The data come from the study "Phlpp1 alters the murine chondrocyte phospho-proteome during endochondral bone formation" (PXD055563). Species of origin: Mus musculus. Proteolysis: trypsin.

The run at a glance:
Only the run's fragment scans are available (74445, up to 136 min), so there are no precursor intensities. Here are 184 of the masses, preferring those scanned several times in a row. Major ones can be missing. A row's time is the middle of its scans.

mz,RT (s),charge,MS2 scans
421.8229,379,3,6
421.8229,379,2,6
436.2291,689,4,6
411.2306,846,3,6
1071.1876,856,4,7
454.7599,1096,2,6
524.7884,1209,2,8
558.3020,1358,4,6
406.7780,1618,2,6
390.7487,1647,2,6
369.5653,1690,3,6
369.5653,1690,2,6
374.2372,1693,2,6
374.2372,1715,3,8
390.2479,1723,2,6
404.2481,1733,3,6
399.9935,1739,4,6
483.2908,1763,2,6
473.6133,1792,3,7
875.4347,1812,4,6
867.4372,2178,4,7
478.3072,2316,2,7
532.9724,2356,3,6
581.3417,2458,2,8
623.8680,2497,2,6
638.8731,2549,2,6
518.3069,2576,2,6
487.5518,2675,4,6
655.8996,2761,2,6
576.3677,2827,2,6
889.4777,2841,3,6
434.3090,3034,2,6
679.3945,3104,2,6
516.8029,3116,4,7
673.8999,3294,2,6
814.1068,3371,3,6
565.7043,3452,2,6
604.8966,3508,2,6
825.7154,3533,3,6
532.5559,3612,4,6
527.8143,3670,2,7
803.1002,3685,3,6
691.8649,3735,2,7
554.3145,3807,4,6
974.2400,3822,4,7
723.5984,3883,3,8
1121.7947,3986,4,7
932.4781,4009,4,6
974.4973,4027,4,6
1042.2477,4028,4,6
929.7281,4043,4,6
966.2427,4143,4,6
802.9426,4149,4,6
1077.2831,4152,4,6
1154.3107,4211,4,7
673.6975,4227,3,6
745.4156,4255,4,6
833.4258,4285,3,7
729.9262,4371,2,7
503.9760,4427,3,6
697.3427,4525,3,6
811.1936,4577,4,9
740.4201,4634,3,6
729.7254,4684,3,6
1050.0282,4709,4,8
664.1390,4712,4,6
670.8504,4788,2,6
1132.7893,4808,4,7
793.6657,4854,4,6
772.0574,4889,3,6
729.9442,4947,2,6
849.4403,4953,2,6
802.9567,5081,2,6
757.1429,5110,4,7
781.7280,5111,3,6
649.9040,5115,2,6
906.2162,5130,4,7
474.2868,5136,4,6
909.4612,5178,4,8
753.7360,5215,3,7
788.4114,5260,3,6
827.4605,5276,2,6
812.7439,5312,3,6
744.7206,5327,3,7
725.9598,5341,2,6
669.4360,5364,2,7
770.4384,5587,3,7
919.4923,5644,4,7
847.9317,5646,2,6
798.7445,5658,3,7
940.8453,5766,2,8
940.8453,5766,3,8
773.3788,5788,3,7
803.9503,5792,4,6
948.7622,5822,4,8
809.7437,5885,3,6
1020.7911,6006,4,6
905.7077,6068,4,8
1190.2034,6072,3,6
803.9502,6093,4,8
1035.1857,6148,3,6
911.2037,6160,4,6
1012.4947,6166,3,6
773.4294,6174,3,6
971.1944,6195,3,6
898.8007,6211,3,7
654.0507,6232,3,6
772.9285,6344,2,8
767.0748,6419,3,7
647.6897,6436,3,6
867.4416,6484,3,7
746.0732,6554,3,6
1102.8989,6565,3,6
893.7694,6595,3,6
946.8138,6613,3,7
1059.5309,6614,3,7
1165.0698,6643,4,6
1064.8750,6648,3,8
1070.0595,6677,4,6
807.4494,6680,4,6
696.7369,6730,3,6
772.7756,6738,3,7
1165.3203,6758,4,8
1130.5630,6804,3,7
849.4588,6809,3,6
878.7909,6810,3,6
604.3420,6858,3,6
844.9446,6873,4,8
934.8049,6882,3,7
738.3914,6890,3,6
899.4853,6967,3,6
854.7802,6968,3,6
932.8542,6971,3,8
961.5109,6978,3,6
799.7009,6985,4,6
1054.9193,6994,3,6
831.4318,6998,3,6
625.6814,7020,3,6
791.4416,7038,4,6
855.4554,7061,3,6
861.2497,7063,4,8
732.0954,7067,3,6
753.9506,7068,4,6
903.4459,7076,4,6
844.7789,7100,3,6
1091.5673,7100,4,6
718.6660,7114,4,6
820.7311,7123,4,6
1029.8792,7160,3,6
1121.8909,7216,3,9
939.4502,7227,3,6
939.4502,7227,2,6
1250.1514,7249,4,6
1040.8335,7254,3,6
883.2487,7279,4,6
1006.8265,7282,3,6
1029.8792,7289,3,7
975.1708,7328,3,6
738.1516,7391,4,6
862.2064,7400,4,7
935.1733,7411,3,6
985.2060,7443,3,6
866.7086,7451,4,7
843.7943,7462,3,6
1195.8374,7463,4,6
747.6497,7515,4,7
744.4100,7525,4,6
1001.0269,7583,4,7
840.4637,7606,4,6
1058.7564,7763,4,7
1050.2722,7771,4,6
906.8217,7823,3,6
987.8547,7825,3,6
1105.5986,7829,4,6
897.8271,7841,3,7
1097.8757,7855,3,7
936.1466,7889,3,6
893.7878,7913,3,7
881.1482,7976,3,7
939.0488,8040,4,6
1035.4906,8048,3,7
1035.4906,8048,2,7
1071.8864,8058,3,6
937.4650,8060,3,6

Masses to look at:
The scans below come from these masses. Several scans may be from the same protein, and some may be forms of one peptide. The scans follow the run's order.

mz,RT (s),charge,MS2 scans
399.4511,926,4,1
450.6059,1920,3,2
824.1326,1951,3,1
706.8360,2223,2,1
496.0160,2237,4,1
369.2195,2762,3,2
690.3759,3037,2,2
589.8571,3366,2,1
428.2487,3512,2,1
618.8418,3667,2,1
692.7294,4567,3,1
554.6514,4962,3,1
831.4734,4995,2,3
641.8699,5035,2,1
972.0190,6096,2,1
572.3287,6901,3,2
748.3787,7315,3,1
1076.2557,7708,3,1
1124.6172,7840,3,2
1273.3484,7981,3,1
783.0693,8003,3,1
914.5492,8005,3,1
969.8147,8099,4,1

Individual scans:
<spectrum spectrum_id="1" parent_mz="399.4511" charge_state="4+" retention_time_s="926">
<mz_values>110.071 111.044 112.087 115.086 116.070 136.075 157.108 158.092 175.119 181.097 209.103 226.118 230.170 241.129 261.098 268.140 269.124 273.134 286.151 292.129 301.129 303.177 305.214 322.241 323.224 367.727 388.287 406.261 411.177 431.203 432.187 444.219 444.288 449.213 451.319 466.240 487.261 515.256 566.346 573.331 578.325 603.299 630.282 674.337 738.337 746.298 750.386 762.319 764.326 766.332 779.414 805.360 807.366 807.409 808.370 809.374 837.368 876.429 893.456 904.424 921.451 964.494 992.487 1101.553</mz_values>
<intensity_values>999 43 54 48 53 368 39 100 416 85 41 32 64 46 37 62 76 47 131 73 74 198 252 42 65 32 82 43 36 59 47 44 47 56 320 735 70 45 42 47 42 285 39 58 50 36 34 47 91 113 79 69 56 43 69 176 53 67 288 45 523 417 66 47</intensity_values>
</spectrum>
What each peak is: 175.119 y(1) +R, 303.177 y(2) +Q, 466.240 y(3) +Y, 603.299 y(4) +H, 674.337 y(5) +A, 750.386 b(3) +(+304.21)-REC(+57.02), 807.409 b(4) +G, 921.451 b(5) +N, 992.487 b(6) +A, 157.108 y(1)-H2O, 158.092 y(1)-NH3, 286.151 y(2)-NH3, 449.213 y(3)-NH3, 573.331 b(2)-NH3, 904.424 b(5)-NH3, 779.414 a(4), 893.456 a(5), 964.494 a(6), 209.103 int AH, 273.134 int HY-CO, 292.129 int YQ, 301.129 int HY, 110.071 immonium H, 112.087 immonium R-NH3, 136.075 immonium Y, 305.214 intact tag
Proposed peptides:
* (+304.21)-REC(+57.02)GNAHYQR, probability 0.99

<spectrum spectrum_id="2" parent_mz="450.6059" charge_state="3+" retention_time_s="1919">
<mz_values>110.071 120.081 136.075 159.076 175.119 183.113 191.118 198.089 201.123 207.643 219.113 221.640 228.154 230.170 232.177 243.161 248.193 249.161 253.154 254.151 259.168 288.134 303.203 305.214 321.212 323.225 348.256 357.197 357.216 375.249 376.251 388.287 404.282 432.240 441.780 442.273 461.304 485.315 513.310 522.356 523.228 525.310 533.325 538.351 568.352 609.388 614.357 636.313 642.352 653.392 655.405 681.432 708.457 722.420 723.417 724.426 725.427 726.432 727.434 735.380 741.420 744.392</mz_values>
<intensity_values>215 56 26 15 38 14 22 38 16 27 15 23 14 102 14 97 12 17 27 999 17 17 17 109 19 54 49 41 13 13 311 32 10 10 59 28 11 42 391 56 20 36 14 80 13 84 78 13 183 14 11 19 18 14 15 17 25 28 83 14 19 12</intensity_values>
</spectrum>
What each peak is: 538.351 y(2) +SK(+304.21), 609.388 y(3) +A, 708.457 y(4) +V, 376.251 b(1) +(+304.21)-A, 513.310 b(2) +H, 642.352 b(3) +E, 741.420 b(4) +V, 723.417 b(4)-H2O, 348.256 a(1), 485.315 a(2), 614.357 a(3), 110.071 immonium H, 305.214 intact tag
Proposed peptides:
* (+304.21)-AHEVASK(+304.21), probability 0.90

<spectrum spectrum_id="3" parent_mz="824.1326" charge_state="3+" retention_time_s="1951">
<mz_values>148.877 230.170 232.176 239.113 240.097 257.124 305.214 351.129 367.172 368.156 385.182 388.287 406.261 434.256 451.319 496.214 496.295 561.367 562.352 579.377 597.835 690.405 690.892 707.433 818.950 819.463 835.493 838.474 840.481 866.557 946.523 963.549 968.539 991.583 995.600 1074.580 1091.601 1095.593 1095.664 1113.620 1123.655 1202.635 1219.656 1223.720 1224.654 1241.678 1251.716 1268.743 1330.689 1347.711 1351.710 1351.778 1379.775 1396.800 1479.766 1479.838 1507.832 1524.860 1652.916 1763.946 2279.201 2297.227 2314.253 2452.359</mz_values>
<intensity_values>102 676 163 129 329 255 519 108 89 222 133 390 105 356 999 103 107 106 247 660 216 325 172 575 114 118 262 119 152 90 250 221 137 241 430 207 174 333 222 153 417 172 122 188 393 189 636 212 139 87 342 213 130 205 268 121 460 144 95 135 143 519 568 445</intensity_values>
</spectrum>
What each peak is: 451.319 y(1) +K(+304.21), 579.377 y(2) +Q, 707.433 y(3) +Q, 835.493 y(4) +Q, 963.549 y(5) +Q, 1091.601 y(6) +Q, 434.256 b(1) +(+304.21)-E, 866.557 b(2) +K(+304.21), 995.600 b(3) +E, 1123.655 b(4) +Q, 1251.716 b(5) +Q, 1379.775 b(6) +Q, 1507.832 b(7) +Q, 1763.946 b(9) +QQ, 561.367 y(2)-H2O, 562.352 y(2)-NH3, 1074.580 y(6)-NH3, 1202.635 y(7)-NH3, 1330.689 y(8)-NH3, 406.261 a(1), 1095.664 a(4), 1223.720 a(5), 1351.778 a(6), 1479.838 a(7), 257.124 int QQ, 385.182 int QQQ, 690.405 int K(+304.21)EQ, 305.214 intact tag
Proposed peptides:
* (+304.21)-EK(+304.21)EQQQQQQQQK(+304.21), probability 0.99

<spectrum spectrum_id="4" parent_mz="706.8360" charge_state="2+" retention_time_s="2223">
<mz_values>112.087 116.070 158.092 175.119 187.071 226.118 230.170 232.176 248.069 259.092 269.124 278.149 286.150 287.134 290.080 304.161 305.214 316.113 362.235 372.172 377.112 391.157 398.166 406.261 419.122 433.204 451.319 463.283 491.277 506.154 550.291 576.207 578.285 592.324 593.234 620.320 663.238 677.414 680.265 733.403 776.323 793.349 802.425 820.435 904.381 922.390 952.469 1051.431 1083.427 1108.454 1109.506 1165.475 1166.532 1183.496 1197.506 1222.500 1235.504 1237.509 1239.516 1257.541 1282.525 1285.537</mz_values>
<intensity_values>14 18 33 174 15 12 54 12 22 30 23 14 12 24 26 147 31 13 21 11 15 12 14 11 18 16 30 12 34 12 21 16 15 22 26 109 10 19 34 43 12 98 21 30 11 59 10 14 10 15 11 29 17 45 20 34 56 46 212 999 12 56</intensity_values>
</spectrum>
What each peak is: 175.119 y(1) +R, 304.161 y(2) +E, 433.204 y(3) +E, 593.234 y(4) +C(+57.02), 680.265 y(5) +S, 793.349 y(6) +L, 922.390 y(7) +E, 1051.431 y(8) +E, 362.235 b(1) +(+304.21)-G, 491.277 b(2) +E, 620.320 b(3) +E, 733.403 b(4) +L, 820.435 b(5) +S, 1109.506 b(7) +C(+57.02)E, 158.092 y(1)-NH3, 286.150 y(2)-H2O, 287.134 y(2)-NH3, 576.207 y(4)-NH3, 663.238 y(5)-NH3, 776.323 y(6)-NH3, 904.381 y(7)-H2O, 802.425 b(5)-H2O, 463.283 a(2), 592.324 a(3), 372.172 int EEL, 377.112 int SC(+57.02)E, 419.122 int C(+57.02)EE, 506.154 int SC(+57.02)EE, 112.087 immonium R-NH3, 305.214 intact tag
Proposed peptides:
* (+304.21)-GEELSC(+57.02)EER, probability 0.99

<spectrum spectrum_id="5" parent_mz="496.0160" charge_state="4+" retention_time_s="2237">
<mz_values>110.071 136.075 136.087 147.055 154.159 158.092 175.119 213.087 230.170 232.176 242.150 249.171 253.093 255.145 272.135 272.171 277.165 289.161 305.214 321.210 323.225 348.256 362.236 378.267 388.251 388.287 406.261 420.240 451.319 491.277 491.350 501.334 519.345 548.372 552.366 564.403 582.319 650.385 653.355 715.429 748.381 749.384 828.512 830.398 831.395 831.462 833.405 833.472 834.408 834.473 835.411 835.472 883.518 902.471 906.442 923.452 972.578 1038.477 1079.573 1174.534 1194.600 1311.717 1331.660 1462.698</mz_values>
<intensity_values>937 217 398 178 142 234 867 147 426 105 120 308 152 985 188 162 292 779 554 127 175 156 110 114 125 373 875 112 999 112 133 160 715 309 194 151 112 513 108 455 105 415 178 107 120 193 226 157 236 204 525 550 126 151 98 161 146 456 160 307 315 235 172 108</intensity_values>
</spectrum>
What each peak is: 175.119 y(1) +R, 289.161 y(2) +N, 1079.573 y(6), 1194.600 y(7) +D, 1331.660 y(8) +H, 1462.698 y(9) +M, 406.261 b(1) +(+304.21)-T, 519.345 b(2) +I, 650.385 b(3) +M, 902.471 b(5) +HD, 158.092 y(1)-NH3, 272.135 y(2)-NH3, 501.334 b(2)-H2O, 378.267 a(1), 491.350 a(2), 110.071 immonium H, 305.214 intact tag
Proposed peptides:
* (+304.21)-TIMHDENK(+304.21)DNR, probability 0.99

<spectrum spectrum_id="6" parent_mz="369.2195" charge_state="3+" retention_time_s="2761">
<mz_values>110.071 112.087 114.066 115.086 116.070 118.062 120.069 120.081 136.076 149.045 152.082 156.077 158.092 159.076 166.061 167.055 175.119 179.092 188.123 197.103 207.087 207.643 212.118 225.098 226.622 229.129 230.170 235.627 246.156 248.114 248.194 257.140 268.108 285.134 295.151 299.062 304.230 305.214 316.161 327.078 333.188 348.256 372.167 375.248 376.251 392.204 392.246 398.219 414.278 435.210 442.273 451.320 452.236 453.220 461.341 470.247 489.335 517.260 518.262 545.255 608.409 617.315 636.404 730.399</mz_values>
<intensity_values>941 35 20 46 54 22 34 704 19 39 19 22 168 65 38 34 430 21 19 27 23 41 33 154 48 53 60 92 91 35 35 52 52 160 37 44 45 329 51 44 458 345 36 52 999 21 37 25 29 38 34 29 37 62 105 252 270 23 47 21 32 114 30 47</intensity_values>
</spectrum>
What each peak is: 175.119 y(1) +R, 246.156 y(2) +A, 333.188 y(3) +S, 470.247 y(4) +H, 235.627 y(4)++, 617.315 y(5) +F, 730.399 y(6) +L, 376.251 b(1) +(+304.21)-A, 489.335 b(2) +L, 636.404 b(3) +F, 158.092 y(1)-NH3, 229.129 y(2)-NH3, 316.161 y(3)-NH3, 452.236 y(4)-H2O, 453.220 y(4)-NH3, 226.622 y(4)-H2O++, 348.256 a(1), 461.341 a(2), 608.409 a(3), 159.076 int SA, 197.103 int HS-CO, 207.087 int HS-H2O, 225.098 int HS, 257.140 int FH-CO, 285.134 int FH, 372.167 int FHS, 398.219 int LFH, 110.071 immonium H, 112.087 immonium R-NH3, 120.081 immonium F, 305.214 intact tag
Proposed peptides:
* (+304.21)-ALFHSAR, probability 0.99

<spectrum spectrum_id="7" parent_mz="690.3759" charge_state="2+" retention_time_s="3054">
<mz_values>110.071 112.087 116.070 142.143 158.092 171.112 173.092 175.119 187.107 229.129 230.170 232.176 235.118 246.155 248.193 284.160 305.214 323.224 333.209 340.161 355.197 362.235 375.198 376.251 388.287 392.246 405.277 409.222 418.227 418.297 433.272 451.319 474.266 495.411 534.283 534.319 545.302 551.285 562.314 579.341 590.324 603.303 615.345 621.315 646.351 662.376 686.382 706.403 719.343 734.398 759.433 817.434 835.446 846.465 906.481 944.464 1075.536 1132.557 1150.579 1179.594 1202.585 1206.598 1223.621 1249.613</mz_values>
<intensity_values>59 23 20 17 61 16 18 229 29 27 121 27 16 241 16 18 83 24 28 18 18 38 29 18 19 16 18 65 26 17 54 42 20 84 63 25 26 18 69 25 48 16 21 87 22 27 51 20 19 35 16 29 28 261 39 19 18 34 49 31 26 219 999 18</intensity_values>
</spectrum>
What each peak is: 175.119 y(1) +R, 246.155 y(2) +A, 375.198 y(3) +E, 474.266 y(4) +V, 545.302 y(5) +A, 646.351 y(6) +T, 759.433 y(7) +I, 846.465 y(8) +S, 362.235 b(1) +(+304.21)-G, 534.283 b(3) +GD, 621.315 b(4) +S, 734.398 b(5) +I, 835.446 b(6) +T, 906.481 b(7) +A, 158.092 y(1)-NH3, 229.129 y(2)-NH3, 944.464 y(9)-NH3, 603.303 b(4)-H2O, 817.434 b(6)-H2O, 706.403 a(5), 112.087 immonium R-NH3, 305.214 intact tag
Proposed peptides:
* (+304.21)-GGDSITAVEAR, probability 0.99

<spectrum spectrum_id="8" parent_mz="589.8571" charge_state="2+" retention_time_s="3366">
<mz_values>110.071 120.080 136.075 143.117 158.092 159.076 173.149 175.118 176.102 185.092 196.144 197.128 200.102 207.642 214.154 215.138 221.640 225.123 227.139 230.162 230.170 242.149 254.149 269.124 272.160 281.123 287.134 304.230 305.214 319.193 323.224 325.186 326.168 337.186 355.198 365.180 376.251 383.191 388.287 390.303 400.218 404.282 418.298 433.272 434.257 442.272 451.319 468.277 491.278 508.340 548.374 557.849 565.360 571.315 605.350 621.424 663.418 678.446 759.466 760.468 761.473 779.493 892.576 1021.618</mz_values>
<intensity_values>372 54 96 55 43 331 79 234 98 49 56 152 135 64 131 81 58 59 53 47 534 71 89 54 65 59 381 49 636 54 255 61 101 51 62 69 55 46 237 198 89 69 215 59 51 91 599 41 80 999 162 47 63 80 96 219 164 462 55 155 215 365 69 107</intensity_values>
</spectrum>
What each peak is: 451.319 y(1) +K(+304.21), 508.340 y(2) +G, 621.424 y(3) +L, 678.446 y(4) +G, 779.493 y(5) +T, 892.576 y(6) +L, 159.076 b(2) +SA, 287.134 b(3) +Q, 400.218 b(4) +L, 269.124 b(3)-H2O, 383.191 b(4)-NH3, 254.149 int LTG-H2O, 272.160 int LTG, 305.214 intact tag
Proposed peptides:
* SAQLTGLGK(+304.21), probability 0.99

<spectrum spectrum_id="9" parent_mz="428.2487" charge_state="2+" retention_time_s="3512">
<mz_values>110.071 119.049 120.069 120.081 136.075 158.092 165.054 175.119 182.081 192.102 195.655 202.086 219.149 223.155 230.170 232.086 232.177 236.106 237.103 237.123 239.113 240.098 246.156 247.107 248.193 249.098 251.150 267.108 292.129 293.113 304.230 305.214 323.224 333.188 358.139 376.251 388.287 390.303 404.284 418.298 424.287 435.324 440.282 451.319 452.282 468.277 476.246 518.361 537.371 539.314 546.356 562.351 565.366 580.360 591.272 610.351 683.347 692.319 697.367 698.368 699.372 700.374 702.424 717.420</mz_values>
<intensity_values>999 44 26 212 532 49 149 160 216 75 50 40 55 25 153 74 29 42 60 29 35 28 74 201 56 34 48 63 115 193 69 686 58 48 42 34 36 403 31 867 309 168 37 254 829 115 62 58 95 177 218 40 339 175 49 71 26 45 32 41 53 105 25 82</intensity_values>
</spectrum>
What each peak is: 175.119 y(1) +R, 246.156 y(2) +A, 539.314 b(4), 610.351 b(5) +A, 158.092 y(1)-NH3
Proposed peptides:
* (+42.01)-PSRRAAR, probability 0.35

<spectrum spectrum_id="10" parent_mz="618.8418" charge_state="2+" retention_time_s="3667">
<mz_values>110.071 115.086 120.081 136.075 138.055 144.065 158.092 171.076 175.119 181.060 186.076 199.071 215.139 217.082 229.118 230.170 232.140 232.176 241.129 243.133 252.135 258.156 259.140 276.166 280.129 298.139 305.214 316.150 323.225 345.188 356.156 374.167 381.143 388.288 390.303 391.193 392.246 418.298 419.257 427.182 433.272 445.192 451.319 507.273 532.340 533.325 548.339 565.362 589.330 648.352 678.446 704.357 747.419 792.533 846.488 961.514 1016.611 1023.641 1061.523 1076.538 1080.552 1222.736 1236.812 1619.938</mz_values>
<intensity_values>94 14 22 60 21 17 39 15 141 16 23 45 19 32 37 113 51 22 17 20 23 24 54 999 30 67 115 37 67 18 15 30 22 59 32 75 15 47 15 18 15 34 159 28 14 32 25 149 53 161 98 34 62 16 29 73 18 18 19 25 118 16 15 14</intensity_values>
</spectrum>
What each peak is: 175.119 y(1) +R, 276.166 y(2) +T, 391.193 y(3) +N(+0.98), 589.330 y(5) +VV, 704.357 y(6) +D, 418.298 b(1) +(+304.21)-I, 533.325 b(2) +D, 648.352 b(3) +D, 747.419 b(4) +V, 846.488 b(5) +V, 961.514 b(6) +N(+0.98), 158.092 y(1)-NH3, 258.156 y(2)-H2O, 259.140 y(2)-NH3, 374.167 y(3)-NH3, 390.303 a(1), 199.071 int N(+0.98)T-H2O, 217.082 int N(+0.98)T, 298.139 int VN(+0.98)T-H2O, 316.150 int VN(+0.98)T, 305.214 intact tag
Proposed peptides:
* (+304.21)-IDDVVN(+0.98)TR, probability 0.99

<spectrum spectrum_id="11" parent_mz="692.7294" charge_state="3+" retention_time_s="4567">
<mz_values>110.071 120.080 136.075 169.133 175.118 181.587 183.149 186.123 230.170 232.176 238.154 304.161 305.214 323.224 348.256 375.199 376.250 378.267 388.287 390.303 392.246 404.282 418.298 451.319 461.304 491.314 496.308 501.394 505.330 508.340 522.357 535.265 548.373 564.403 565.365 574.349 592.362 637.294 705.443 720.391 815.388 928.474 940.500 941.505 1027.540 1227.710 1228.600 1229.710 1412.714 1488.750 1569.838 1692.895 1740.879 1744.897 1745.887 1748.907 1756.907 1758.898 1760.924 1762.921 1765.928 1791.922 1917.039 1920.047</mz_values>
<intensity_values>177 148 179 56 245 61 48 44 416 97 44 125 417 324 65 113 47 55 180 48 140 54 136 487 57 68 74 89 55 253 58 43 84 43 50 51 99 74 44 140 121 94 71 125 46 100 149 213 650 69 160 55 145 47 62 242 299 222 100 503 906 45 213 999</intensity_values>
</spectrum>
What each peak is: 451.319 y(1) +K(+304.21), 508.340 y(2) +G, 940.500 y(6), 392.246 b(1) +(+304.21)-S, 491.314 b(2) +V, 592.362 b(3) +T, 705.443 b(4) +L, 574.349 b(3)-H2O, 120.080 immonium F, 136.075 immonium Y, 305.214 intact tag
Proposed peptides:
* (+304.21)-SVTLQFRPGYDGK(+304.21), probability 0.90

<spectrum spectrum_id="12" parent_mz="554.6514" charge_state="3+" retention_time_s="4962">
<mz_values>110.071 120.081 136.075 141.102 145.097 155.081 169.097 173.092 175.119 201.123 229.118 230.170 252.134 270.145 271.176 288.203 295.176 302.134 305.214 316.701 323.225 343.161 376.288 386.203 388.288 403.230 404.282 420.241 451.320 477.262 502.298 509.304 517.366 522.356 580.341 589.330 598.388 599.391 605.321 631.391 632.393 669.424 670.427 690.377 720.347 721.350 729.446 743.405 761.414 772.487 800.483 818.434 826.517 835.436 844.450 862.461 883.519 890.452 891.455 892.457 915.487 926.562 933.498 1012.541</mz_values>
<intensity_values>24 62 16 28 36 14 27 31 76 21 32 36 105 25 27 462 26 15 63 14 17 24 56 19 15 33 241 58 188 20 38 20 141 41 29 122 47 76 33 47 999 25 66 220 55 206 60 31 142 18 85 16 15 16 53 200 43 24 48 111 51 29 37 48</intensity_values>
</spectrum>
What each peak is: 175.119 y(1) +R, 288.203 y(2) +L, 403.230 y(3) +D, 502.298 y(4) +V, 589.330 y(5) +S, 690.377 y(6) +T, 761.414 y(7) +A, 862.461 y(8) +T, 933.498 y(9) +A, 404.282 b(1) +(+304.21)-V, 517.366 b(2) +I, 632.393 b(3) +D, 729.446 b(4) +P, 800.483 b(5) +A, 271.176 y(2)-NH3, 386.203 y(3)-NH3, 743.405 y(7)-H2O, 844.450 y(8)-H2O, 915.487 y(9)-H2O, 1012.541 y(10)-H2O, 883.519 b(6)-H2O, 376.288 a(1), 772.487 a(5), 141.102 int PA-CO, 145.097 int AT-CO, 155.081 int AT-H2O, 169.097 int PA, 173.092 int AT, 201.123 int ID-CO, 229.118 int ID, 252.134 int PAT-H2O, 270.145 int PAT, 302.134 int SVD, 305.214 intact tag
Proposed peptides:
* (+304.21)-VIDPATATSVDLR, probability 0.99

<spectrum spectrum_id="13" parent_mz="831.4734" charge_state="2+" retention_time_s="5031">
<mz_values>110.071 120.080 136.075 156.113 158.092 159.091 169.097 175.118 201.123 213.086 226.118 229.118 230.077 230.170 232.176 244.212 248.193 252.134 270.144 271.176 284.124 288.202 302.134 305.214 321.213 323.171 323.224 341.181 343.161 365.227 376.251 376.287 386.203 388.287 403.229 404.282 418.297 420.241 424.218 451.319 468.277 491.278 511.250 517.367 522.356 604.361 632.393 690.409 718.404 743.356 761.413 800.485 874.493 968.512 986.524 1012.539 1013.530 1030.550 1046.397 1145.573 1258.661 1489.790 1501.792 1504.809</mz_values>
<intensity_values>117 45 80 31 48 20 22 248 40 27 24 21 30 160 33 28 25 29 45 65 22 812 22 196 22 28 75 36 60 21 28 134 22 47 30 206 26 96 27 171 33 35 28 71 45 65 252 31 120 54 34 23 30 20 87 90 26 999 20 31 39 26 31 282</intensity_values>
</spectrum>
The same neutral mass as scan 12, in a different charge state. Recurring here: scan 12's b(1), b(2), b(3), b(5), y(1), y(2), y(3) and y(7).
What each peak is: 175.118 y(1) +R, 288.202 y(2) +L, 403.229 y(3) +D, 761.413 y(7), 1030.550 y(10) +PAT, 1145.573 y(11) +D, 1258.661 y(12) +I, 404.282 b(1) +(+304.21)-V, 517.367 b(2) +I, 632.393 b(3) +D, 800.485 b(5) +PA, 158.092 y(1)-NH3, 271.176 y(2)-NH3, 386.203 y(3)-NH3, 1012.539 y(10)-H2O, 1013.530 y(10)-NH3, 376.287 a(1), 169.097 int PA, 201.123 int ID-CO, 213.086 int DP, 229.118 int ID, 252.134 int PAT-H2O, 270.144 int PAT, 284.124 int DPA, 302.134 int SVD, 341.181 int PATA, 305.214 intact tag
Proposed peptides:
* (+304.21)-VIDPATATSVDLR, probability 0.99

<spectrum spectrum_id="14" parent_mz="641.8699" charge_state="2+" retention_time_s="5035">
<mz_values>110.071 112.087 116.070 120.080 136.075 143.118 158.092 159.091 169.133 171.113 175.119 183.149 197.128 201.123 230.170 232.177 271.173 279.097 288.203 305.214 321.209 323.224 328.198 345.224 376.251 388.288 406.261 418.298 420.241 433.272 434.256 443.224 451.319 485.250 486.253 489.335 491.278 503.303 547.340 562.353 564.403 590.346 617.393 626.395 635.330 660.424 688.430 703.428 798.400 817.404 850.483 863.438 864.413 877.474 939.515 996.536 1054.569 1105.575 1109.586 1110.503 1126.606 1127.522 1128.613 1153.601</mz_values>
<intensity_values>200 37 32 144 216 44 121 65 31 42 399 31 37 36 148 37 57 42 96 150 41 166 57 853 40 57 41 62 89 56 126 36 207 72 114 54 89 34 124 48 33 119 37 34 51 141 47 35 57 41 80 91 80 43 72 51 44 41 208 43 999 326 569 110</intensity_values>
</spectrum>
What each peak is: 175.119 y(1) +R, 288.203 y(2) +L, 345.224 y(3) +G, 434.256 b(1) +(+304.21)-E, 547.340 b(2) +L, 660.424 b(3) +L, 158.092 y(1)-NH3, 271.173 y(2)-NH3, 328.198 y(3)-NH3, 443.224 y(4)-NH3, 406.261 a(1), 112.087 immonium R-NH3, 136.075 immonium Y, 305.214 intact tag
Proposed peptides:
* (+304.21)-ELLYDGLR, probability 0.99

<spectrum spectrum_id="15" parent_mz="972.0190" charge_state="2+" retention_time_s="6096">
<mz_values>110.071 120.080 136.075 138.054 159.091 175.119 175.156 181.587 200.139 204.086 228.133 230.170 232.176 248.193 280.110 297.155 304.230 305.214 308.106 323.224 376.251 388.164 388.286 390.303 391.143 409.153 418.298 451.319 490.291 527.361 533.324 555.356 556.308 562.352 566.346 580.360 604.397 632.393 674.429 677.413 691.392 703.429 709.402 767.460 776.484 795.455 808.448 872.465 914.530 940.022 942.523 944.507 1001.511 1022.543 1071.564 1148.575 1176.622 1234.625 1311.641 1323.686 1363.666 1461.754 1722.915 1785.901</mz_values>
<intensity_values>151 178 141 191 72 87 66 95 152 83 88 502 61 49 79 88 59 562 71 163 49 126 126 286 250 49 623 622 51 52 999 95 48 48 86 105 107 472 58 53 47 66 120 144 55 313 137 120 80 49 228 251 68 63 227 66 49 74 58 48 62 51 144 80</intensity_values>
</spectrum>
What each peak is: 451.319 y(1) +K(+304.21), 580.360 y(2) +E, 709.402 y(3) +E, 872.465 y(4) +Y, 1001.511 y(5) +E, 1148.575 y(6) +F, 1311.641 y(7) +Y, 418.298 b(1) +(+304.21)-L, 533.324 b(2) +D, 632.393 b(3) +V, 795.455 b(4) +Y, 942.523 b(5) +F, 1071.564 b(6) +E, 1234.625 b(7) +Y, 1363.666 b(8) +E, 562.352 y(2)-H2O, 691.392 y(3)-H2O, 390.303 a(1), 604.397 a(3), 767.460 a(4), 914.530 a(5), 120.080 immonium F, 136.075 immonium Y, 305.214 intact tag
Proposed peptides:
* (+304.21)-LDVYFEYEEK(+304.21), probability 0.99

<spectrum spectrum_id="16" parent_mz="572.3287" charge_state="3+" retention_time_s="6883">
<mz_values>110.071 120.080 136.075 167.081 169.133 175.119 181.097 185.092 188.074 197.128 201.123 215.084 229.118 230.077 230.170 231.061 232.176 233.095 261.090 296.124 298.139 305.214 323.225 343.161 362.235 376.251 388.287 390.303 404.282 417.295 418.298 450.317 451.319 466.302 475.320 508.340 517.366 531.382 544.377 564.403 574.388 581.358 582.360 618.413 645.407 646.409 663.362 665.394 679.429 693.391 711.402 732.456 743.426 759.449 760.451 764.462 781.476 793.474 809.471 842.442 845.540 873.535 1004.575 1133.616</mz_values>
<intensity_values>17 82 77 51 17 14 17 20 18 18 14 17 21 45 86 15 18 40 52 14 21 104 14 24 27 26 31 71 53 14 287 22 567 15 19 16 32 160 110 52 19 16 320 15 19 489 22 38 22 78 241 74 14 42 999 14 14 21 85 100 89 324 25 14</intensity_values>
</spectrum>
What each peak is: 451.319 y(1) +K(+304.21), 582.360 y(2) +M, 711.402 y(3) +E, 842.442 y(4) +M, 418.298 b(1) +(+304.21)-I, 531.382 b(2) +L, 646.409 b(3) +D, 760.451 b(4) +N, 873.535 b(5) +L, 1004.575 b(6) +M, 1133.616 b(7) +E, 693.391 y(3)-H2O, 743.426 b(4)-NH3, 390.303 a(1), 618.413 a(3), 732.456 a(4), 845.540 a(5), 201.123 int LD-CO, 229.118 int LD, 230.077 int DN, 233.095 int ME-CO, 261.090 int ME, 343.161 int LDN, 305.214 intact tag
Proposed peptides:
* (+304.21)-ILDNLMEMK(+304.21), probability 0.99

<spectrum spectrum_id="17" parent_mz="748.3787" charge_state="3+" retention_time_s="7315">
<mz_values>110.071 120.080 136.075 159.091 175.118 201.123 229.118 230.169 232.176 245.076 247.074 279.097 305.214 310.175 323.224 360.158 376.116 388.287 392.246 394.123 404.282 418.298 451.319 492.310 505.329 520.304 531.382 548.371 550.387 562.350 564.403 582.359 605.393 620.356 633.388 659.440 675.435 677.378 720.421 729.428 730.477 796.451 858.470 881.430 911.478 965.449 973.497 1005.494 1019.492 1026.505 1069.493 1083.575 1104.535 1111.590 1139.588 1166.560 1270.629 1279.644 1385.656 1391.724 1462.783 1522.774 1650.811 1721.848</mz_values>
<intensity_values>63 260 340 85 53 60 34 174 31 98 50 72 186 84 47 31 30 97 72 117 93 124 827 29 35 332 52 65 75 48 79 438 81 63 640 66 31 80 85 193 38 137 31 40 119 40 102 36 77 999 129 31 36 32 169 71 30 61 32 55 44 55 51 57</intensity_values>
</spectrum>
What each peak is: 451.319 y(1) +K(+304.21), 582.359 y(2) +M, 729.428 y(3) +F, 858.470 y(4) +E, 973.497 y(5) +D, 1104.535 y(6) +M, 392.246 b(1) +(+304.21)-S, 520.304 b(2) +Q, 633.388 b(3) +L, 796.451 b(4) +Y, 911.478 b(5) +D, 1026.505 b(6) +D, 1139.588 b(7) +L, 1270.629 b(8) +M, 1385.656 b(9) +D, 492.310 a(2), 605.393 a(3), 1111.590 a(7), 201.123 int DL-CO, 229.118 int DL, 245.076 int DE, 247.074 int MD, 279.097 int YD, 360.158 int DLM, 376.116 int MDE, 394.123 int YDD, 120.080 immonium F, 136.075 immonium Y, 305.214 intact tag
Proposed peptides:
* (+304.21)-SQLYDDLMDEFMK(+304.21), probability 0.99

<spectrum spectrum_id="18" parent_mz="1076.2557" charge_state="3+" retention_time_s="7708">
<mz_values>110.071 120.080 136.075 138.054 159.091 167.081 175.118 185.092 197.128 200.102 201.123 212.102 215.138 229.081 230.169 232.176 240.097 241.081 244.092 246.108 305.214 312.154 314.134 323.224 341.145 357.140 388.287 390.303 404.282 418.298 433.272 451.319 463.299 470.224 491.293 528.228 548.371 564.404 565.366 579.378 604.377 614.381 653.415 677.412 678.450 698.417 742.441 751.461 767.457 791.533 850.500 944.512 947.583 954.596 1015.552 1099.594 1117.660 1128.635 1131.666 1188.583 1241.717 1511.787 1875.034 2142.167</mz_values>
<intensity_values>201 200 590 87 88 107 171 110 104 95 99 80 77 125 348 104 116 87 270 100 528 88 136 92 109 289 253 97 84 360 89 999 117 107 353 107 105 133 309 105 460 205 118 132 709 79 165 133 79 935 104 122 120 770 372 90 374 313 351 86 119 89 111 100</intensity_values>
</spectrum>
What each peak is: 451.319 y(1) +K(+304.21), 614.381 y(2) +Y, 742.441 y(3) +Q, 1099.594 y(6) +DLE, 1511.787 y(10), 418.298 b(1) +(+304.21)-L, 565.366 b(2) +F, 678.450 b(3) +L, 791.533 b(4) +I, 954.596 b(5) +Y, 1117.660 b(6) +Y, 390.303 a(1), 167.081 int PS-H2O, 185.092 int PS, 200.102 int AQ, 201.123 int IS, 314.134 int PSE, 528.228 int PSEVD, 120.080 immonium F, 136.075 immonium Y, 305.214 intact tag
Proposed peptides:
* (+304.21)-LFLIYYISAQQAPSEVDLEQYK(+304.21), probability 0.99
Apparently also in the isolation window: (+304.21)-WLPAGDALLQM(+15.99)ITIHLPSPVTAQK(+304.21) (3+), giving 579.378 y(2), 604.377 b(2), 751.461 y(4), 944.512 b(6), 947.583 y(6), 1015.552 b(7), 1128.635 b(8), 1131.666 y(8), 1241.717 b(9)

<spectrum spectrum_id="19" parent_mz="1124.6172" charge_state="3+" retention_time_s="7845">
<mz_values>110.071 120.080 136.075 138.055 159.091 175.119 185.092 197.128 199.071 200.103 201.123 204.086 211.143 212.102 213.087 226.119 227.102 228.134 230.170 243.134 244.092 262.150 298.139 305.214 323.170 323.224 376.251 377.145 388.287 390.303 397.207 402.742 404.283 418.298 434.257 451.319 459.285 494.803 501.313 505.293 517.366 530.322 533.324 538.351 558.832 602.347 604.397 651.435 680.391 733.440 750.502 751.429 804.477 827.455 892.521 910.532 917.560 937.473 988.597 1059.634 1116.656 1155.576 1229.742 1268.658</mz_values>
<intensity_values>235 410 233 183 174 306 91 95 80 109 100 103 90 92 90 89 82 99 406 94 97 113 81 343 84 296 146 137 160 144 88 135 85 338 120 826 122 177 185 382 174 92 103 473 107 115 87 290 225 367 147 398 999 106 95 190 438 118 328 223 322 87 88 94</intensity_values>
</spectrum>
What each peak is: 451.319 y(1) +K(+304.21), 538.351 y(2) +S, 651.435 y(3) +I, 750.502 y(4) +V, 910.532 y(5) +C(+57.02), 418.298 b(1) +(+304.21)-L, 517.366 b(2) +V, 604.397 b(3) +S, 733.440 b(4) +E, 804.477 b(5) +A, 917.560 b(6) +I, 988.597 b(7) +A, 1059.634 b(8) +A, 1116.656 b(9) +G, 1229.742 b(10) +I, 892.521 y(5)-H2O, 390.303 a(1), 200.103 int AAG, 201.123 int IS, 228.134 int NI, 377.145 int FND, 120.080 immonium F, 305.214 intact tag
Proposed peptides:
* (+304.21)-LVSEAIAAGIFNDLGSGSNIDLC(+57.02)VISK(+304.21), probability 0.99

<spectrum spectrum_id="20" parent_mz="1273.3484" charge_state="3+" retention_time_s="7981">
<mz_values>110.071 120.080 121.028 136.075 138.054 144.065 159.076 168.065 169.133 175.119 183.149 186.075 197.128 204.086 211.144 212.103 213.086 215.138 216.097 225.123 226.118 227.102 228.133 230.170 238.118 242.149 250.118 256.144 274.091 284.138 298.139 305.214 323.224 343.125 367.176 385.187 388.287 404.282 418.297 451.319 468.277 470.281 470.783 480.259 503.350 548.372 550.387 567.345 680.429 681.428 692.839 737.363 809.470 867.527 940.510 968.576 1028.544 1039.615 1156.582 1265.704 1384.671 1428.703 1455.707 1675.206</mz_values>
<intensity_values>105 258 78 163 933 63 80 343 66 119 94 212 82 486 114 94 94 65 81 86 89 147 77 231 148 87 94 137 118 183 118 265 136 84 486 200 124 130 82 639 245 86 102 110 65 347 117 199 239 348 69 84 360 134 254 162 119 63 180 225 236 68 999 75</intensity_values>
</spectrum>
What each peak is: 451.319 y(1) +K(+304.21), 550.387 y(2) +V, 681.428 y(3) +M, 867.527 y(5) +SV, 968.576 y(6) +T, 1039.615 y(7) +A, 1265.704 y(9) +PE, 468.277 b(1) +(+304.21)-Y, 567.345 b(2) +V, 680.429 b(3) +L, 809.470 b(4) +E, 940.510 b(5) +M, 1156.582 b(7) +SE, 1384.671 b(9) +NN, 1455.707 b(10) +A, 298.139 int PEA, 367.176 int PWT-H2O, 385.187 int PWT, 136.075 immonium Y, 305.214 intact tag
Proposed peptides:
* (+304.21)-YVLEMSENNAPWTILLASVDPEATSVMVK(+304.21) isolated at M+2, probability 0.99

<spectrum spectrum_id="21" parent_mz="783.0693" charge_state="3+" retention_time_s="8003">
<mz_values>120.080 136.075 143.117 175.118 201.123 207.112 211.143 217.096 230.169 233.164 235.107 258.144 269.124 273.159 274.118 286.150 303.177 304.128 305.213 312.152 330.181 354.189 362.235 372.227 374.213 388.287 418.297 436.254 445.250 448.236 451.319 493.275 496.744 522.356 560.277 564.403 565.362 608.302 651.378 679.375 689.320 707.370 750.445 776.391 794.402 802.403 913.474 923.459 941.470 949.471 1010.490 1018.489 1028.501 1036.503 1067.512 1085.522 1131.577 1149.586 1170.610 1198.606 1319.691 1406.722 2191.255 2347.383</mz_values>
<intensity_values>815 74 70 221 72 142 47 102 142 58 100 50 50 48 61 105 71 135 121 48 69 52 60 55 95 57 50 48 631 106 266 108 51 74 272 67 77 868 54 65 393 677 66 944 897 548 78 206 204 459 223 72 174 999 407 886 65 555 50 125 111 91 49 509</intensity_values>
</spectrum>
What each peak is: 175.118 y(1) +R, 303.177 y(2) +Q, 374.213 y(3) +A, 445.250 y(4) +A, 560.277 y(5) +D, 689.320 y(6) +E, 802.403 y(7) +I, 949.471 y(8) +F, 1036.503 y(9) +S, 1149.586 y(10) +L, 1319.691 y(12) +GI, 1406.722 y(13) +S, 362.235 b(1) +(+304.21)-G, 493.275 b(2) +M, 608.302 b(3) +D, 707.370 b(4) +V, 794.402 b(5) +S, 941.470 b(6) +F, 1028.501 b(7) +S, 1085.522 b(8) +G, 1198.606 b(9) +I, 286.150 y(2)-NH3, 1018.489 y(9)-H2O, 1131.577 y(10)-H2O, 776.391 b(5)-H2O, 923.459 b(6)-H2O, 1010.490 b(7)-H2O, 1067.512 b(8)-H2O, 679.375 a(4), 913.474 a(6), 1170.610 a(9), 201.123 int LS, 207.112 int SF-CO, 217.096 int SF-H2O, 235.107 int SF, 258.144 int SGI, 120.080 immonium F, 305.213 intact tag
Proposed peptides:
* (+304.21)-GMDVSFSGILSFIEDAAQR, probability 0.99

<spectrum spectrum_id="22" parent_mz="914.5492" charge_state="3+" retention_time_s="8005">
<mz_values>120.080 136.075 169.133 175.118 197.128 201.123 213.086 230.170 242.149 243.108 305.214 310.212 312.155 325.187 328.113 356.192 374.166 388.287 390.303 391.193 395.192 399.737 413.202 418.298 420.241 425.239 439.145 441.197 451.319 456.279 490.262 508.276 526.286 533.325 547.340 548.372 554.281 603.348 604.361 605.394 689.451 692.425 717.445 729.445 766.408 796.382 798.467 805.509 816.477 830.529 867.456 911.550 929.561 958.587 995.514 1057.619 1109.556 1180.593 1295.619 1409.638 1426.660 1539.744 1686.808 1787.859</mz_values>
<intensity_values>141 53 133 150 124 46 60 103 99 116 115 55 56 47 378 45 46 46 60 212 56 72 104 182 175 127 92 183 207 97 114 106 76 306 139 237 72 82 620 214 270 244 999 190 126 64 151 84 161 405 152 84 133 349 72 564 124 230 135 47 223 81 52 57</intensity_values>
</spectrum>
What each peak is: 451.319 y(1) +K(+304.21), 548.372 y(2) +P, 605.394 y(3) +G, 692.425 y(4) +S, 805.509 y(5) +L, 420.241 b(1) +(+304.21)-D, 533.325 b(2) +I, 729.445 b(4) +PV, 816.477 b(5) +S, 929.561 b(6) +L, 1057.619 b(7) +Q, 798.467 b(5)-H2O, 911.550 b(6)-H2O, 310.212 int IPV, 325.187 int QPV, 425.239 int PVLD, 456.279 int TLLQ, 526.286 int PVLDT, 305.214 intact tag
Proposed peptides:
* (+304.21)-DIPVSLQPVLDTLLQLSGPK(+304.21), probability 0.99
Apparently also in the isolation window: (+304.21)-LEGLIQPDDLINQLTFIMDANQTYLVSER (4+), giving 175.118 y(1), 391.193 y(3), 490.262 y(4), 547.340 b(2), 603.348 y(5), 604.361 b(3), 717.445 b(4), 766.408 y(6), 830.529 b(5), 867.456 y(7), 958.587 b(6), 995.514 y(8), 1109.556 y(9), 1180.593 y(10), 1295.619 y(11), 1426.660 y(12), 1539.744 y(13), 1686.808 y(14), 1787.859 y(15)

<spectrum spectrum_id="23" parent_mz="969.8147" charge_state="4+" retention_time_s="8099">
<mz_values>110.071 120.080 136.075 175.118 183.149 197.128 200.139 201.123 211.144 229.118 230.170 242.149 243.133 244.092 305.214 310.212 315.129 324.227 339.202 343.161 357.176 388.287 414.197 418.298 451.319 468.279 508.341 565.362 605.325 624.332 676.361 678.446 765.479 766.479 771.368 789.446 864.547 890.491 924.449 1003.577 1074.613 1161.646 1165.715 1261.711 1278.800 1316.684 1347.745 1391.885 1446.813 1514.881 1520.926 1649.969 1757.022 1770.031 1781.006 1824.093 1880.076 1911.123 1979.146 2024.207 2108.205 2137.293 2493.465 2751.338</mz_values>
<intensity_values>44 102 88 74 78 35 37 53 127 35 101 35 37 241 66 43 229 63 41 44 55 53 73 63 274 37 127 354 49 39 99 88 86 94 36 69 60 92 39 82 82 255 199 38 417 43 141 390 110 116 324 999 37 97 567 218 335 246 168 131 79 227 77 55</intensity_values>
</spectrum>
What each peak is: 175.118 y(1) +R, 605.325 y(5), 676.361 y(6) +A, 789.446 y(7) +L, 890.491 y(8) +T, 1003.577 y(9) +L, 1074.613 y(10) +A, 1161.646 y(11) +S, 1347.745 y(13) +SV, 1446.813 y(14) +V, 1770.031 y(17) +PLL, 1165.715 b(6), 1278.800 b(7) +I, 1391.885 b(8) +L, 1520.926 b(9) +E, 1649.969 b(10) +E, 1781.006 b(11) +M, 1880.076 b(12) +V, 1979.146 b(13) +V, 183.149 int PL-CO, 201.123 int IS, 211.144 int PL, 243.133 int LE, 324.227 int PLL, 339.202 int QPL, 305.214 intact tag
Proposed peptides:
* (+304.21)-K(+304.21)GGISNILEEMVVQPLLVSVSALTLATETVR, probability 0.99

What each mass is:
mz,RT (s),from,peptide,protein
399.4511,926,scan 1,(+304.21)-REC(+57.02)GNAHYQR,Fkbp8 (or a close relative)
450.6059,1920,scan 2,(+304.21)-AHEVASK(+304.21),Dock1 (or a close relative)
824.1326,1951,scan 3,(+304.21)-EK(+304.21)EQQQQQQQQK(+304.21),Abcf1
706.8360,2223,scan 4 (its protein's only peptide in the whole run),(+304.21)-GEELSC(+57.02)EER,Sfn (rests on one peptide)
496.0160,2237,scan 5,(+304.21)-TIMHDENK(+304.21)DNR,Dock1
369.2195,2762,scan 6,(+304.21)-ALFHSAR,Cryz (or a close relative)
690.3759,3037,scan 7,(+304.21)-GGDSITAVEAR,Nrp2
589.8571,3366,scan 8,SAQLTGLGK(+304.21),Sdk2
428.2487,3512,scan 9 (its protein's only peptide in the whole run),(+42.01)-PSRRAAR (only a guess),"Relb, if the peptide is right (rests on one peptide)"
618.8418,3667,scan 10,(+304.21)-IDDVVN(+0.98)TR,Cct4
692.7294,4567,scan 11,(+304.21)-SVTLQFRPGYDGK(+304.21),Sdk2
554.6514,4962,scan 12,(+304.21)-VIDPATATSVDLR,Cct4
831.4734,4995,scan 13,(+304.21)-VIDPATATSVDLR,Cct4
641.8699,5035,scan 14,(+304.21)-ELLYDGLR,Sdk2
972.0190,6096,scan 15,(+304.21)-LDVYFEYEEK(+304.21),Scfd1
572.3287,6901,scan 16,(+304.21)-ILDNLMEMK(+304.21),Scfd1
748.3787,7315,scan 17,(+304.21)-SQLYDDLMDEFMK(+304.21),Me2
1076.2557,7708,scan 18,(+304.21)-LFLIYYISAQQAPSEVDLEQYK(+304.21),Scfd1
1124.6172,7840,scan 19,(+304.21)-LVSEAIAAGIFNDLGSGSNIDLC(+57.02)VISK(+304.21),Psmb7
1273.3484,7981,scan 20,(+304.21)-YVLEMSENNAPWTILLASVDPEATSVMVK(+304.21) isolated at M+2,Sdk2
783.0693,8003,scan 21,(+304.21)-GMDVSFSGILSFIEDAAQR,Osgep
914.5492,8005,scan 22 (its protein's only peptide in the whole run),(+304.21)-DIPVSLQPVLDTLLQLSGPK(+304.21),Wdr81 (rests on one peptide)
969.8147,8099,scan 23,(+304.21)-K(+304.21)GGISNILEEMVVQPLLVSVSALTLATETVR,Cct4

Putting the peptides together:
- Scans 2 and 5: 2 peptides of Dedicator of cytokinesis protein 1 (Dock1, Q8BUR4). These scans cover residues 187-193 and 1186-1196 of its 1865 residues. 1 of the peptides could also come from a close relative.
- Scans 8, 11, 14 and 20: 4 peptides of Protein sidekick-2 (Sdk2, Q6V4S5). These scans cover residues 629-657, 1012-1024, 1264-1272 and 1547-1554 of its 2176 residues.
- Scans 10, 12, 13 and 23: 3 peptides of T-complex protein 1 subunit delta (Cct4, P80315). These scans cover residues 194-206, 497-527 and 532-539 of its 539 residues.
- Scans 15, 16 and 18: 3 peptides of Sec1 family domain-containing protein 1 (Scfd1, Q8BRF7). These scans cover residues 415-424, 453-474 and 547-555 of its 639 residues.